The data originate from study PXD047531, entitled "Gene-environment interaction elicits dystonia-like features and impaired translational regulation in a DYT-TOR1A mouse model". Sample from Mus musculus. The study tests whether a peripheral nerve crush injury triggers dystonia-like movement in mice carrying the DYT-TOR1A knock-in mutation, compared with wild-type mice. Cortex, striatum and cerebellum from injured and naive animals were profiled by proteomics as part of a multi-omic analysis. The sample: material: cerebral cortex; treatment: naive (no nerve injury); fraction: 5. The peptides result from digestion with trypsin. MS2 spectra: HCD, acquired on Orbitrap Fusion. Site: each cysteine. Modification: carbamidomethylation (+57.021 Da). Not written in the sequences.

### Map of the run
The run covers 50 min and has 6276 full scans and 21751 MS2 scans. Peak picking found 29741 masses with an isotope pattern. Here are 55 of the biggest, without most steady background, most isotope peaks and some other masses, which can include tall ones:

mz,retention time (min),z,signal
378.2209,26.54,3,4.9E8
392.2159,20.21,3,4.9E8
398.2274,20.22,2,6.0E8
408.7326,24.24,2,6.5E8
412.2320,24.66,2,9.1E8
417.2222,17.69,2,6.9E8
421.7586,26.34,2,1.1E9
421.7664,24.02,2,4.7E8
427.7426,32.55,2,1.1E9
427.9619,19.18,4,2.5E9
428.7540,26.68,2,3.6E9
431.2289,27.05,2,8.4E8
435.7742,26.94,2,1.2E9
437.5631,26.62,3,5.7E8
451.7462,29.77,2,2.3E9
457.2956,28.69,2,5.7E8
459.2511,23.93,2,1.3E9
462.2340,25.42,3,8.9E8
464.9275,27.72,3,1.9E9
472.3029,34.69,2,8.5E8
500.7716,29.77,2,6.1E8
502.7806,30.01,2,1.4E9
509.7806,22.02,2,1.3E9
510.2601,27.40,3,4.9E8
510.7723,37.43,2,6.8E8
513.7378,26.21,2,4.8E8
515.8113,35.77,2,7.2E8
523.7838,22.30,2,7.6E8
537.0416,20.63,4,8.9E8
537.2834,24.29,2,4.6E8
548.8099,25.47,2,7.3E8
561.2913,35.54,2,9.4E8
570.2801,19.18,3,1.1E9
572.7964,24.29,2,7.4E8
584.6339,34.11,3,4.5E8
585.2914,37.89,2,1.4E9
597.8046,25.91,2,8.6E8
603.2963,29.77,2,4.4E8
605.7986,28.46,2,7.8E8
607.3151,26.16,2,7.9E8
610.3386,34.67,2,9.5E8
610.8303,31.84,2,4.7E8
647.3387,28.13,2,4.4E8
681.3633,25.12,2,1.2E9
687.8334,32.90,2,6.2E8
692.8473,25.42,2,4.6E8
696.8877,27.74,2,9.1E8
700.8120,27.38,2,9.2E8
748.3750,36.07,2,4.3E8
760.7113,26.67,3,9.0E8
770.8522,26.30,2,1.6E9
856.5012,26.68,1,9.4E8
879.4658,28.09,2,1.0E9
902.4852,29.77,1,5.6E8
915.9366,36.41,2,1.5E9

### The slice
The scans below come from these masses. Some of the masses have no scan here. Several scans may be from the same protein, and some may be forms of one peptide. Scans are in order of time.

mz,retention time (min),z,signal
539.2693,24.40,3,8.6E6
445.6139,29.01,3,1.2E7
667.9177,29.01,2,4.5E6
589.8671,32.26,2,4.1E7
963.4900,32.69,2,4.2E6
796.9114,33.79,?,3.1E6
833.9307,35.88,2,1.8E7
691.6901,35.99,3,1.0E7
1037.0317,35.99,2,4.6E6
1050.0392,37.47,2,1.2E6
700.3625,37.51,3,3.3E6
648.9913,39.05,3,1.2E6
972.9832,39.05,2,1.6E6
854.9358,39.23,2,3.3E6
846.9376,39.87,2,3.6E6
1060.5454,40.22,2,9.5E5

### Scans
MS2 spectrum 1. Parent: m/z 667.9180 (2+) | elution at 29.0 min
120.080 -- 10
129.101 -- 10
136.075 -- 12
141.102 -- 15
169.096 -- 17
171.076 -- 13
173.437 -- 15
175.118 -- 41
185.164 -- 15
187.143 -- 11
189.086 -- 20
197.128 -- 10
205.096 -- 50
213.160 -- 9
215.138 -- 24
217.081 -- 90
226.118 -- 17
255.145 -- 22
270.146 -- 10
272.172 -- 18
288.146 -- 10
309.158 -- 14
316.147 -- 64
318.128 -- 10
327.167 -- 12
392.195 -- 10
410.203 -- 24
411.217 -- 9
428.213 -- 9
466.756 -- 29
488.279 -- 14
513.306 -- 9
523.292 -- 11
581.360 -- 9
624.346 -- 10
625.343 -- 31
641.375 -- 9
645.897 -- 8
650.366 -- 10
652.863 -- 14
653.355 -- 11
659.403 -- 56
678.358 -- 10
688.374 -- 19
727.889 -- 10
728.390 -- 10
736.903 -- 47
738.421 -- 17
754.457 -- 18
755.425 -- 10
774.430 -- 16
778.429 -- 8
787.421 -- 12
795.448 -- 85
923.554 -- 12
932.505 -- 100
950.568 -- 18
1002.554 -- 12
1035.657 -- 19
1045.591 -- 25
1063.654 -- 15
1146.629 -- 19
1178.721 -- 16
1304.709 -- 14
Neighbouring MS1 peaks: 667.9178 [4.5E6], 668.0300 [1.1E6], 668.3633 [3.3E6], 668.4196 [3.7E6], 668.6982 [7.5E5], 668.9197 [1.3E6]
Fragment matches:
| m/z | ion |
|---|---|
| 659.403 | precursor-17(2+) |
| 175.118 | y1 |
| 255.145 | y2-17 |
| 1035.657 | a10 |
| 754.457 | b7 |
| 950.568 | b9 |
| 272.172 | y2 |
| 1178.721 | y11 |
| 1063.654 | b10 |
| 923.554 | y8 |
| 624.346 | b6-17 |
| 581.360 | y11-17(2+) |
| 641.375 | b6 |
| 513.306 | b5 |
Top hit: RALATQLPVIPR 99%
Protein: Oxaloacetate tautomerase Fahd2a, mitochondrial (Fahd2a, Q3TC72)
Looks chimeric with: TDVLTPAGTTIHGLHALER, 3+, precursor 668.03. Ions: b2 217.081, b3 316.147, y4 488.279, y5 625.343, y6 738.421, y7 795.448, y8 932.505, y9 1045.591, y10 1146.629, y12 1304.709

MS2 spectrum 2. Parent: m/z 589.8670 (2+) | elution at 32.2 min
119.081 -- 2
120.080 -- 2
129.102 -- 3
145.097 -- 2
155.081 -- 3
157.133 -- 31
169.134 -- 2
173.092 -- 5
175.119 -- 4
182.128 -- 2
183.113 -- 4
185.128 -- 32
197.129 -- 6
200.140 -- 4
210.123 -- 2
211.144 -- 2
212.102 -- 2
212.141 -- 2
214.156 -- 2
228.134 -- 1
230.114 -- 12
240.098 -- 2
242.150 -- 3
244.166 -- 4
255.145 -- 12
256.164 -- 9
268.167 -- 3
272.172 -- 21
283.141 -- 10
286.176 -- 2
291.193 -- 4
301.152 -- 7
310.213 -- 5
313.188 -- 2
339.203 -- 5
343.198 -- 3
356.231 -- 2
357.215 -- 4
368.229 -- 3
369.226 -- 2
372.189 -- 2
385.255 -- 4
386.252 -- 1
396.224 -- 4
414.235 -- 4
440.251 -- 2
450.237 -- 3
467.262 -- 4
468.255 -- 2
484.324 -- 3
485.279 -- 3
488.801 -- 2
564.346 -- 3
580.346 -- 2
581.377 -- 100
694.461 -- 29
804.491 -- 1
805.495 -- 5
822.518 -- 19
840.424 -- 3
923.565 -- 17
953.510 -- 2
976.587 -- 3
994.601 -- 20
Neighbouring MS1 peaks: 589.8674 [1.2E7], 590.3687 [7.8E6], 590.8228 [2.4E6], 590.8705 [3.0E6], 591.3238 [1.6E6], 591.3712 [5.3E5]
Compared with scan 1, the neutral mass is about 156.10 Da lighter. The peaks in common include that scan's y1, y2 and y8.
Fragment matches:
| m/z | ion |
|---|---|
| 581.377 | y5 |
| 185.128 | b2 |
| 157.133 | a2 |
| 694.461 | y6 |
| 272.172 | y2 |
| 994.601 | y9 |
| 822.518 | y7 |
| 923.565 | y8 |
| 255.145 | y2-17 |
| 230.114 | TQ internal |
| 283.141 | ATQ-18 internal |
| 256.164 | b3 |
| 301.152 | ATQ internal |
| 197.129 | PV internal |
| 310.213 | LPV internal |
| 173.092 | AT internal |
| 339.203 | b4-18 |
| 805.495 | y7-17 |
| 175.119 | y1 |
| 385.255 | y3 |
| 291.193 | y5(2+) |
| 467.262 | b5-18 |
| 414.235 | LATQ internal |
| 357.215 | b4 |
| 155.081 | AT-18 internal |
| 343.198 | TQL internal |
| 976.587 | y9-18 |
| 484.324 | y4 |
| 368.229 | y3-17 |
| 242.150 | QL internal |
| 564.346 | y5-17 |
| 268.167 | LAT-18 internal |
| 214.156 | QL-28 internal |
| 212.102 | TQ-18 internal |
| 580.346 | b6-18 |
| 145.097 | AT-28 internal |
| 211.144 | LP internal |
| 169.134 | PV-28 internal |
| 488.801 | y9-18(2+) |
| 440.251 | TQLP internal |
| 286.176 | LAT internal |
Top hit: ALATQLPVIPR 99%
Protein: Oxaloacetate tautomerase Fahd2a, mitochondrial (Fahd2a, Q3TC72)

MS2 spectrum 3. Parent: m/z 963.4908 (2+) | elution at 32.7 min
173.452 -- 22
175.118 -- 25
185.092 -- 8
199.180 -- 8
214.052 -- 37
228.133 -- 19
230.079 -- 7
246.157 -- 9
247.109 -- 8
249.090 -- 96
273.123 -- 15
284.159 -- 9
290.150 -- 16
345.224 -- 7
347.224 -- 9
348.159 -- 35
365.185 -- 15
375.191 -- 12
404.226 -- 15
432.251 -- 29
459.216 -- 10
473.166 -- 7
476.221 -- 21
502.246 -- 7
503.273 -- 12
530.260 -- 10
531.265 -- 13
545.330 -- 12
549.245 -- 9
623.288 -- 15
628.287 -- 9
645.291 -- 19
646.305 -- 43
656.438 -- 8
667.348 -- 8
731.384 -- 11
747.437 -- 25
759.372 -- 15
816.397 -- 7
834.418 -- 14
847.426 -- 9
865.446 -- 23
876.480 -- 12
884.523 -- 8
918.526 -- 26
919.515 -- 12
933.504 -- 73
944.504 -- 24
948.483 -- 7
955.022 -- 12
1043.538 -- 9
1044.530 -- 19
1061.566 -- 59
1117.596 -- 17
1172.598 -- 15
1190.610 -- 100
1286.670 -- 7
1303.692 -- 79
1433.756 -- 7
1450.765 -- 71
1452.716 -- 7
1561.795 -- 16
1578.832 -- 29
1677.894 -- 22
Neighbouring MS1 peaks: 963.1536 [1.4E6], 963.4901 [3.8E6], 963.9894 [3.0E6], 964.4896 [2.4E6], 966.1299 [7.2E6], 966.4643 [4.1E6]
Fragment matches:
| m/z | ion |
|---|---|
| 1190.610 | y11 |
| 249.090 | b2 |
| 1303.692 | y12 |
| 933.504 | y9 |
| 1450.765 | y13 |
| 1061.566 | y10 |
| 348.159 | b3 |
| 1578.832 | y14 |
| 432.251 | y4 |
| 747.437 | y7 |
| 175.118 | y1 |
| 1677.894 | y15 |
| 476.221 | b4 |
| 228.133 | VQ internal |
| 1044.530 | y10-17 |
| 1561.795 | y14-17 |
| 1172.598 | y11-18 |
| 623.288 | b5 |
| 545.330 | y5 |
| 876.480 | y8 |
| 1043.538 | y10-18 |
| 246.157 | y2 |
| 284.159 | b3-64 |
| 185.092 | b2-64 |
| 345.224 | y3 |
| 1286.670 | y12-17 |
Top hit: TM[+15.9949]VQFLEQGETTLSVAR 99%
Protein: Oxaloacetate tautomerase Fahd2a, mitochondrial (Fahd2a, Q3TC72)

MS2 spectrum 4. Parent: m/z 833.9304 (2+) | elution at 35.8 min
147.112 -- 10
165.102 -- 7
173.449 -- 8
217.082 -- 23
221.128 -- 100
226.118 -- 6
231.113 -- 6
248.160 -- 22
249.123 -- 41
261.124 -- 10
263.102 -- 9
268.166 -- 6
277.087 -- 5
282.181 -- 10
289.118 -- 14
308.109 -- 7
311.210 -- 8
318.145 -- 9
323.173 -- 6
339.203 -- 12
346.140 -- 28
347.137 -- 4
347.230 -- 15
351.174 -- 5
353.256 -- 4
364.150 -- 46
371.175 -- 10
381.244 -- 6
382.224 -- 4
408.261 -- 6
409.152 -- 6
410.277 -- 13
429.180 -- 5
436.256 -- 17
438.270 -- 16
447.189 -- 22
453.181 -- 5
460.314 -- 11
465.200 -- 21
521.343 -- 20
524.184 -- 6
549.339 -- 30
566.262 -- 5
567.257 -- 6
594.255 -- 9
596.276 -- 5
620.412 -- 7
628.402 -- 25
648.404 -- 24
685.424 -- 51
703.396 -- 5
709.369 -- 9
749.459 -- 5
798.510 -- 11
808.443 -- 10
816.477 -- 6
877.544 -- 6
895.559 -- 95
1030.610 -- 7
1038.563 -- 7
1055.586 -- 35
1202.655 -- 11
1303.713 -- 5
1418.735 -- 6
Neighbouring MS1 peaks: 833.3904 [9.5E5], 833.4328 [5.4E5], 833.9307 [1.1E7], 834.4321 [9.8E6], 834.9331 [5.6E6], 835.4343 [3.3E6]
Fragment matches:
| m/z | ion |
|---|---|
| 221.128 | a2 |
| 895.559 | y9 |
| 685.424 | y7 |
| 364.150 | b3 |
| 249.123 | b2 |
| 1055.586 | y10 |
| 549.339 | PLGPAL internal |
| 346.140 | b3-18 |
| 628.402 | y6 |
| 217.082 | DT internal |
| 248.160 | y2 |
| 447.189 | b4-18 |
| 465.200 | b4 |
| 436.256 | PLGPA internal |
| 347.230 | y3 |
| 339.203 | LGPA internal |
| 1202.655 | y11 |
| 460.314 | y4 |
| 798.510 | y8 |
| 371.175 | CPL internal |
| 147.112 | y1 |
| 282.181 | PAL internal |
| 263.102 | FD internal |
| 594.255 | b5-18 |
| 1038.563 | y10-17 |
| 231.113 | b2-18 |
| 226.118 | GPA internal |
| 1418.735 | y13 |
| 524.184 | DTFC internal |
| 877.544 | y9-18 |
| 268.166 | PLG internal |
| 409.152 | TFC internal |
| 1303.713 | y12 |
Top hit: TFDTFCPLGPALVTK 99%
Protein: Oxaloacetate tautomerase Fahd2a, mitochondrial (Fahd2a, Q3TC72)

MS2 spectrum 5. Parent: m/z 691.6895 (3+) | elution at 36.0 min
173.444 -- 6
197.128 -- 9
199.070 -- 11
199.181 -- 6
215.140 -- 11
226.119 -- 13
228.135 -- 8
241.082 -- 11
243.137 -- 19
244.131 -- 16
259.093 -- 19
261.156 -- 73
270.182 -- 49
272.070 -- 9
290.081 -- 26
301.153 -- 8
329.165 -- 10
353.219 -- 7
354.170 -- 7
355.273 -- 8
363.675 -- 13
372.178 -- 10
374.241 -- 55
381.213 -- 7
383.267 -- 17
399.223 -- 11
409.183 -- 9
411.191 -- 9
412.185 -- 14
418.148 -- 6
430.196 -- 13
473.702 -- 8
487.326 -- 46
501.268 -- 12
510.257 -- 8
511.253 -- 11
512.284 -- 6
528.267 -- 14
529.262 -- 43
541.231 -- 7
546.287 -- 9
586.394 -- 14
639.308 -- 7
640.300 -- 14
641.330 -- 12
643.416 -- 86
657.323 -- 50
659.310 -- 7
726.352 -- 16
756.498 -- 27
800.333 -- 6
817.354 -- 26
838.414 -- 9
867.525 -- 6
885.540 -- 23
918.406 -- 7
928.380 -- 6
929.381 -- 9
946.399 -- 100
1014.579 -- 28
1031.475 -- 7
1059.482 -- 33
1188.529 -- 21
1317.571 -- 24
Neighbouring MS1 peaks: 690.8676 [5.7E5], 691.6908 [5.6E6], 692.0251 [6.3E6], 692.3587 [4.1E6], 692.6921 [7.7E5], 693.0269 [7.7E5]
Fragment matches:
| m/z | ion |
|---|---|
| 946.399 | b8 |
| 643.416 | y6 |
| 261.156 | y2 |
| 374.241 | y3 |
| 657.323 | b6 |
| 270.182 | LGV internal |
| 487.326 | y4 |
| 529.262 | b5 |
| 1059.482 | b9 |
| 1014.579 | y9 |
| 756.498 | y7 |
| 290.081 | CE internal |
| 817.354 | b7 |
| 1317.571 | b11 |
| 885.540 | y8 |
| 1188.529 | b10 |
| 243.137 | EI internal |
| 259.093 | EE internal |
| 383.267 | LGVI internal |
| 244.131 | y2-17 |
| 640.300 | b6-17 |
| 412.185 | b4-18 |
| 586.394 | y5 |
| 430.196 | b4 |
| 501.268 | a5 |
| 215.140 | EI-28 internal |
| 511.253 | b5-18 |
| 241.082 | EE-18 internal |
| 399.223 | ELGV internal |
| 372.178 | EIE internal |
| 329.165 | b6(2+) |
| 929.381 | b8-17 |
| 409.183 | b7(2+) |
| 272.070 | CE-18 internal |
| 228.135 | VQ internal |
| 301.153 | b3 |
| 473.702 | b8(2+) |
| 639.308 | b6-18 |
| 918.406 | a8 |
| 354.170 | EIE-18 internal |
| 800.333 | b7-17 |
| 928.380 | b8-18 |
| 867.525 | y8-18 |
Top hit: KGDEVQCEIEELGVIINK 99%
Protein: Oxaloacetate tautomerase Fahd2a, mitochondrial (Fahd2a, Q3TC72)

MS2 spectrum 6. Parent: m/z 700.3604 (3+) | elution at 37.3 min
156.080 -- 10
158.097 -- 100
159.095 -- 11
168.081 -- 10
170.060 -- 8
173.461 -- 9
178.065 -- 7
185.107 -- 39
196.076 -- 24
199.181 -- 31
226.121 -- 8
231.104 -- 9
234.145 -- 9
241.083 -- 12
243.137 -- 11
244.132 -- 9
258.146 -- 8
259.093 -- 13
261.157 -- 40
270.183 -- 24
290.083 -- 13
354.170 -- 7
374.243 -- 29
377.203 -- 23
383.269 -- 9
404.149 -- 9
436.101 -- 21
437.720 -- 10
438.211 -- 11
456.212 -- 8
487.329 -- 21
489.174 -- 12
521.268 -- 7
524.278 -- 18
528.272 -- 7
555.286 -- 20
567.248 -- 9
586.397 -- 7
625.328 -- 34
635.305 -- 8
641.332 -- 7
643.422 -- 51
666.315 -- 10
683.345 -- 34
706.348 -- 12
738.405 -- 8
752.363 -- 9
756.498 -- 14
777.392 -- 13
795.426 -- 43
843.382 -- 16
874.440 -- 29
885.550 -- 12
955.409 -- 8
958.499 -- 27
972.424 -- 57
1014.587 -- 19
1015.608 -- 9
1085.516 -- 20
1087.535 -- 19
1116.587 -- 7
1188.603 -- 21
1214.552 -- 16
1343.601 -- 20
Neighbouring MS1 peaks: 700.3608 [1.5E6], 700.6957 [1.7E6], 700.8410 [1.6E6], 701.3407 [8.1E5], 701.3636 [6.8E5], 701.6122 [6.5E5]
Compared with scan 5, this peptide measures about 26.01 Da heavier. Shared peaks include scan 5's y2, y3, y4, y5, y6, y7, y8 and y9. Moved by the same mass: scan 5's b4 to 456.212, b5 to 555.286, b6 to 683.345, b7 to 843.382, b8 to 972.424.
Fragment matches:
| m/z | ion |
|---|---|
| 972.424 | b8 |
| 643.422 | y6 |
| 261.157 | y2 |
| 683.345 | b6 |
| 374.243 | y3 |
| 270.183 | LGV internal |
| 487.329 | y4 |
| 1085.516 | b9 |
| 555.286 | b5 |
| 1343.601 | b11 |
| 1014.587 | y9 |
| 1214.552 | b10 |
| 843.382 | b7 |
| 756.498 | y7 |
| 885.550 | y8 |
| 438.211 | b4-18 |
| 666.315 | b6-17 |
| 383.269 | LGVI internal |
| 244.132 | y2-17 |
| 955.409 | b8-17 |
| 456.212 | b4 |
| 586.397 | y5 |
Top hit: [+26.0157]-KGDEVQCEIEELGVIINK 70%
Protein: Oxaloacetate tautomerase Fahd2a, mitochondrial (Fahd2a, Q3TC72), if the peptide is right

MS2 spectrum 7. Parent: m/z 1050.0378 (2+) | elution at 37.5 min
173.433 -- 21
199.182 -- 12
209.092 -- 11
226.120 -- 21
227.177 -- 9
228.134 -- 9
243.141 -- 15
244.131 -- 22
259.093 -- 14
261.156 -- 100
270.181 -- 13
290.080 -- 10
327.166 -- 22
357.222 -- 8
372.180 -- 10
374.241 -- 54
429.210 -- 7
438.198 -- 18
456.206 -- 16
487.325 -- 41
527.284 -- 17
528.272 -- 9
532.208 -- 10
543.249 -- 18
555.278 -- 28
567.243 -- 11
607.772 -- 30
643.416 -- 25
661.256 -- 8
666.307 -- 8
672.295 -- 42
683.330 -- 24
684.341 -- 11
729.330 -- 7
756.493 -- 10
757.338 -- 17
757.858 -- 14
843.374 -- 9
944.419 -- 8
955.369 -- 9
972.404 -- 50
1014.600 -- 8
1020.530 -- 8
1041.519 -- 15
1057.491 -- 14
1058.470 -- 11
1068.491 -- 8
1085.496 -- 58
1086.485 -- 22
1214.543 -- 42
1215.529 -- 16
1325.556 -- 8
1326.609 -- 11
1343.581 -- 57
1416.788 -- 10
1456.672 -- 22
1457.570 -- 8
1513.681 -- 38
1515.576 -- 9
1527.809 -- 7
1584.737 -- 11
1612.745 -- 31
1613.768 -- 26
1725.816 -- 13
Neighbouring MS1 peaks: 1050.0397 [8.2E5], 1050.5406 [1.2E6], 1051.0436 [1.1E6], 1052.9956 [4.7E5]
Fragment matches: no ion series assigned
Top hit: unassigned

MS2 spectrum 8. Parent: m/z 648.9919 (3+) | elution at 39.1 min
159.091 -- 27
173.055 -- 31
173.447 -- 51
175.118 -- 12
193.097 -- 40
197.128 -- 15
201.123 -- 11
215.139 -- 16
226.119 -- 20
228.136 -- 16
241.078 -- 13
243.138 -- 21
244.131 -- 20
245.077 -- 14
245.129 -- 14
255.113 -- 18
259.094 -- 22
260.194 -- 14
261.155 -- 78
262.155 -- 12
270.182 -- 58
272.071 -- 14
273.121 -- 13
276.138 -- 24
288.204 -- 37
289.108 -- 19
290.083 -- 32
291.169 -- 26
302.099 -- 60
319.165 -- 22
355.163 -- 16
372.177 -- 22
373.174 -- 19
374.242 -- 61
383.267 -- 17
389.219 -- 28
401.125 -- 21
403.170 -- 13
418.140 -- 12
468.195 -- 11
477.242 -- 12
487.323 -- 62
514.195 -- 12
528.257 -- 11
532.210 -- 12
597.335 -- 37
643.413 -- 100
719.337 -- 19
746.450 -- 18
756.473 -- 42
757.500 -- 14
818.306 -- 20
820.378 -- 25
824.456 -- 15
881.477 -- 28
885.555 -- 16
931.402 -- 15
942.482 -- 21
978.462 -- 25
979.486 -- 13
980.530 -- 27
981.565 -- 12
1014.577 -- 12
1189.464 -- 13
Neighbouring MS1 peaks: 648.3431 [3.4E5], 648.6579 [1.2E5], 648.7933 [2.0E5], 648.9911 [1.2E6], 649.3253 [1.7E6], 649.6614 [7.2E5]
Compared with scan 5, this peptide measures about 128.09 Da lighter. Recurring here: that scan's y2, y3, y4, y6, y8 and y9. Moved by the same mass: scan 5's b3 to 173.055 (b2 here), b4 to 302.099 (b3 here), b8 to 818.306 (b7 here), b11 to 1189.464 (b10 here).
Fragment matches:
| m/z | ion |
|---|---|
| 643.413 | y6 |
| 261.155 | y2 |
| 487.323 | y4 |
| 374.242 | y3 |
| 302.099 | b3 |
| 270.182 | LGV internal |
| 173.055 | b2 |
| 372.177 | EIE internal |
| 818.306 | b7 |
| 244.131 | y2-17 |
| 383.267 | LGVI internal |
| 885.555 | y8 |
| 1189.464 | b10 |
| 1014.577 | y9 |
| 418.140 | QCE internal |
| 532.210 | CEIE internal |
Top hit: GDEVQCEIEELGVIINK 99%
Protein: Oxaloacetate tautomerase Fahd2a, mitochondrial (Fahd2a, Q3TC72)

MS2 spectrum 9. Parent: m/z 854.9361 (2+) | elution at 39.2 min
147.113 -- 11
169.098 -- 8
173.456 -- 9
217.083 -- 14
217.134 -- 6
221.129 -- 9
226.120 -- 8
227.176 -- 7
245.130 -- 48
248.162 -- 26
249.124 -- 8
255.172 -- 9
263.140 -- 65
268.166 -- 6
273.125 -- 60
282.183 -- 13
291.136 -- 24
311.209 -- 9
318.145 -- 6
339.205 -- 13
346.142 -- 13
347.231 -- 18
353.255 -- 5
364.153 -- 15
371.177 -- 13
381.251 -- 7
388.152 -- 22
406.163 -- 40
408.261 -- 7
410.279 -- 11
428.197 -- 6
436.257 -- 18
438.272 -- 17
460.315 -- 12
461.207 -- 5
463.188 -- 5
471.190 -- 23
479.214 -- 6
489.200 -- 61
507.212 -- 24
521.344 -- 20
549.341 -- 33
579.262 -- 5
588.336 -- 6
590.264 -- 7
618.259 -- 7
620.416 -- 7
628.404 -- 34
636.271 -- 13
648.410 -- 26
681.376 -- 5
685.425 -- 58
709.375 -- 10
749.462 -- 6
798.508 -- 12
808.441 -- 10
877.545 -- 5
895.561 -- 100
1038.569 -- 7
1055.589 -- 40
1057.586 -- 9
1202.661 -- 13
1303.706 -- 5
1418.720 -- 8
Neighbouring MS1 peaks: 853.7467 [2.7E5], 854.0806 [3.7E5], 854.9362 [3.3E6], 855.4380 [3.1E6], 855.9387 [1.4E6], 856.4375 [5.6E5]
Compared with scan 4, this peptide measures about 42.01 Da heavier. The peaks in common include that scan's y6, y7, y8, y9, y10, y11, y12 and y13. Moved by the same mass: scan 4's b2 to 291.136, b3 to 406.163, b4 to 507.212.
Fragment matches:
| m/z | ion |
|---|---|
| 895.561 | y9 |
| 263.140 | a2 |
| 489.200 | b4-18 |
| 273.125 | b2-18 |
| 685.425 | y7 |
| 406.163 | b3 |
| 1055.589 | y10 |
| 628.404 | y6 |
| 549.341 | PLGPAL internal |
| 248.162 | y2 |
| 291.136 | b2 |
| 507.212 | b4 |
| 388.152 | b3-18 |
| 347.231 | y3 |
| 436.257 | PLGPA internal |
| 364.153 | FDT internal |
| 217.083 | DT internal |
| 371.177 | CPL internal |
| 1202.661 | y11 |
| 282.183 | PAL internal |
| 346.142 | FDT-18 internal |
| 339.205 | LGPA internal |
| 636.271 | b5-18 |
| 798.508 | y8 |
| 460.315 | y4 |
| 147.113 | y1 |
| 221.129 | TF-28 internal |
| 226.120 | GPA internal |
| 169.098 | PA internal |
| 1418.720 | y13 |
| 249.124 | TF internal |
| 1038.569 | y10-17 |
| 381.251 | PALV internal |
| 268.166 | PLG internal |
| 428.197 | CPLG internal |
| 479.214 | a4 |
| 1303.706 | y12 |
| 877.545 | y9-18 |
Top hit: [+42.0106]-TFDTFCPLGPALVTK 90%
Protein: Oxaloacetate tautomerase Fahd2a, mitochondrial (Fahd2a, Q3TC72)

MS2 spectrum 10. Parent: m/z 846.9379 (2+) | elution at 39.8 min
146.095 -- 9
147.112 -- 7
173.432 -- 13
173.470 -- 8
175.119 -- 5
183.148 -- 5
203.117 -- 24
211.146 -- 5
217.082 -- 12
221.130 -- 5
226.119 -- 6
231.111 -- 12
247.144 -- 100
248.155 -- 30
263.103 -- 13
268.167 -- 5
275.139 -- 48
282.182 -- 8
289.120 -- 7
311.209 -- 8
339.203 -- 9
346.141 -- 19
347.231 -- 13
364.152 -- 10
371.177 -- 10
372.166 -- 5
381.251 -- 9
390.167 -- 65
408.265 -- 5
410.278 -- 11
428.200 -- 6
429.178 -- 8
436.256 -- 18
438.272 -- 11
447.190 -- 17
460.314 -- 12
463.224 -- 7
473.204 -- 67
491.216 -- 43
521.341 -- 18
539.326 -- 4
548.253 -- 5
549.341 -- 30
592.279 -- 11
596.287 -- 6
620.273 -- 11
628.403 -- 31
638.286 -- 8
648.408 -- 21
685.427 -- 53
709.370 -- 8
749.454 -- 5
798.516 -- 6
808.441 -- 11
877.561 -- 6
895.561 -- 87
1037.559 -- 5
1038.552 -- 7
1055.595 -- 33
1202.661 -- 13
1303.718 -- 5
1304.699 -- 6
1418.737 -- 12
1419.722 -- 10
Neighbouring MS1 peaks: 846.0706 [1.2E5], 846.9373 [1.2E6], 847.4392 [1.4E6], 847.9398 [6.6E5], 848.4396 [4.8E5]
Compared with scan 4, the neutral mass is about 26.02 Da heavier. The peaks in common include scan 4's y6, y7, y8, y9, y10, y11, y12 and y13. Shifted by that mass: scan 4's b2 to 275.139, b3 to 390.167, b4 to 491.216.
Fragment matches:
| m/z | ion |
|---|---|
| 247.144 | a2 |
| 895.561 | y9 |
| 473.204 | b4-18 |
| 390.167 | b3 |
| 685.427 | y7 |
| 275.139 | b2 |
| 491.216 | b4 |
| 1055.595 | y10 |
| 628.403 | y6 |
| 549.341 | PLGPAL internal |
| 346.141 | FDT-18 internal |
| 436.256 | PLGPA internal |
| 347.231 | y3 |
| 1202.661 | y11 |
| 263.103 | FD internal |
| 1418.737 | y13 |
| 217.082 | DT internal |
| 460.314 | y4 |
| 620.273 | b5-18 |
| 364.152 | FDT internal |
| 371.177 | CPL internal |
| 339.203 | LGPA internal |
| 381.251 | PALV internal |
| 638.286 | b5 |
| 282.182 | PAL internal |
| 147.112 | y1 |
| 1038.552 | y10-17 |
| 226.119 | GPA internal |
| 877.561 | y9-18 |
| 798.516 | y8 |
| 428.200 | CPLG internal |
| 1303.718 | y12 |
| 268.167 | PLG internal |
| 211.146 | PL internal |
| 183.148 | PL-28 internal |
Top hit: [+26.0157]-TFDTFCPLGPALVTK 90%
Protein: Oxaloacetate tautomerase Fahd2a, mitochondrial (Fahd2a, Q3TC72)

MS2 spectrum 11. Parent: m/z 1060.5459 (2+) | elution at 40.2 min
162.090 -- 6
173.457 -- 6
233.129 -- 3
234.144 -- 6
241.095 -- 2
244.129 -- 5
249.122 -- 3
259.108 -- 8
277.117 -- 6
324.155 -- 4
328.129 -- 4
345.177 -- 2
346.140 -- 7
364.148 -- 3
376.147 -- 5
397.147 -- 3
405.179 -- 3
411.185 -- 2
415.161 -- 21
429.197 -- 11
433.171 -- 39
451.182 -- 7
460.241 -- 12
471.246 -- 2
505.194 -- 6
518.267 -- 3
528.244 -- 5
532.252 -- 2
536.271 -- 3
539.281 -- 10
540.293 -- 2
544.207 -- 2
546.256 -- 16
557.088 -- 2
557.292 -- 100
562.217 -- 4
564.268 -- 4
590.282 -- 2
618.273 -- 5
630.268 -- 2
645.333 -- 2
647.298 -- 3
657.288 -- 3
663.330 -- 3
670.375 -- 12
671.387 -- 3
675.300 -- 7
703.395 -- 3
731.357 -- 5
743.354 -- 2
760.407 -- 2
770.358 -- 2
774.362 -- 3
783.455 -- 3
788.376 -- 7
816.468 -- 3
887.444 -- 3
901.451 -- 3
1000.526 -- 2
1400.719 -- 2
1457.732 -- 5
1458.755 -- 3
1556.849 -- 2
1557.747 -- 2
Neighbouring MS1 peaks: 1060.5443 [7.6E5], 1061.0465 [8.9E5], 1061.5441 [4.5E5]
Fragment matches:
| m/z | ion |
|---|---|
| 557.292 | y5 |
| 433.171 | b4-18 |
| 546.256 | b5-18 |
| 460.241 | y4 |
| 670.375 | y6 |
| 539.281 | y5-18 |
| 259.108 | b2-18 |
| 346.140 | b3-18 |
| 451.182 | b4 |
| 277.117 | b2 |
| 162.090 | a1 |
| 234.144 | y2 |
| 505.194 | PYDE internal |
| 618.273 | PYDEI internal |
| 731.357 | PYDEII internal |
| 1457.732 | y13 |
| 376.147 | PYD internal |
| 324.155 | PPE internal |
| 564.268 | b5 |
| 249.122 | a2 |
| 663.330 | b6 |
| 536.271 | a5 |
| 783.455 | y7 |
| 364.148 | b3 |
| 345.177 | y3-18 |
| 411.185 | PPES internal |
| 1556.849 | y14 |
| 1400.719 | y12 |
| 645.333 | b6-18 |
| 471.246 | DEII internal |
Top hit: [+42.0106]-FSSSIVGPYDEIILPPESK 90%
Protein: Oxaloacetate tautomerase Fahd2a, mitochondrial (Fahd2a, Q3TC72)

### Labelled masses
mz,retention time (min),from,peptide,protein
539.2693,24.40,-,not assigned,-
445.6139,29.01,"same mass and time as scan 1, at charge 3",RALATQLPVIPR,Fahd2a
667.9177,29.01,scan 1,RALATQLPVIPR,Fahd2a
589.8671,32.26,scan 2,ALATQLPVIPR,Fahd2a
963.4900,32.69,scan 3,TM[+15.9949]VQFLEQGETTLSVAR,Fahd2a
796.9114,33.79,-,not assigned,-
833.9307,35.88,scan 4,TFDTFCPLGPALVTK,Fahd2a
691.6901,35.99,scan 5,KGDEVQCEIEELGVIINK,Fahd2a
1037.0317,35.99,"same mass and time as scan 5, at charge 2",KGDEVQCEIEELGVIINK,Fahd2a
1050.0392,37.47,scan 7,not assigned,-
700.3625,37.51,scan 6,[+26.0157]-KGDEVQCEIEELGVIINK (uncertain),"Fahd2a, if the peptide is right"
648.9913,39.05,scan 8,GDEVQCEIEELGVIINK,Fahd2a
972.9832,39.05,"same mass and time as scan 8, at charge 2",GDEVQCEIEELGVIINK,Fahd2a
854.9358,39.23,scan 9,[+42.0106]-TFDTFCPLGPALVTK,Fahd2a
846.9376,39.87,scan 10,[+26.0157]-TFDTFCPLGPALVTK,Fahd2a
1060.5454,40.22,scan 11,[+42.0106]-FSSSIVGPYDEIILPPESK,Fahd2a

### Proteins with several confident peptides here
- Scans 1, 2, 3, 4, 5, 8, 9, 10 and 11: 7 peptides of Oxaloacetate tautomerase Fahd2a, mitochondrial (Fahd2a, Q3TC72). These scans cover residues 65-93, 136-154, 209-223 and 294-311 of its 313 residues. Scan 6 may belong here too.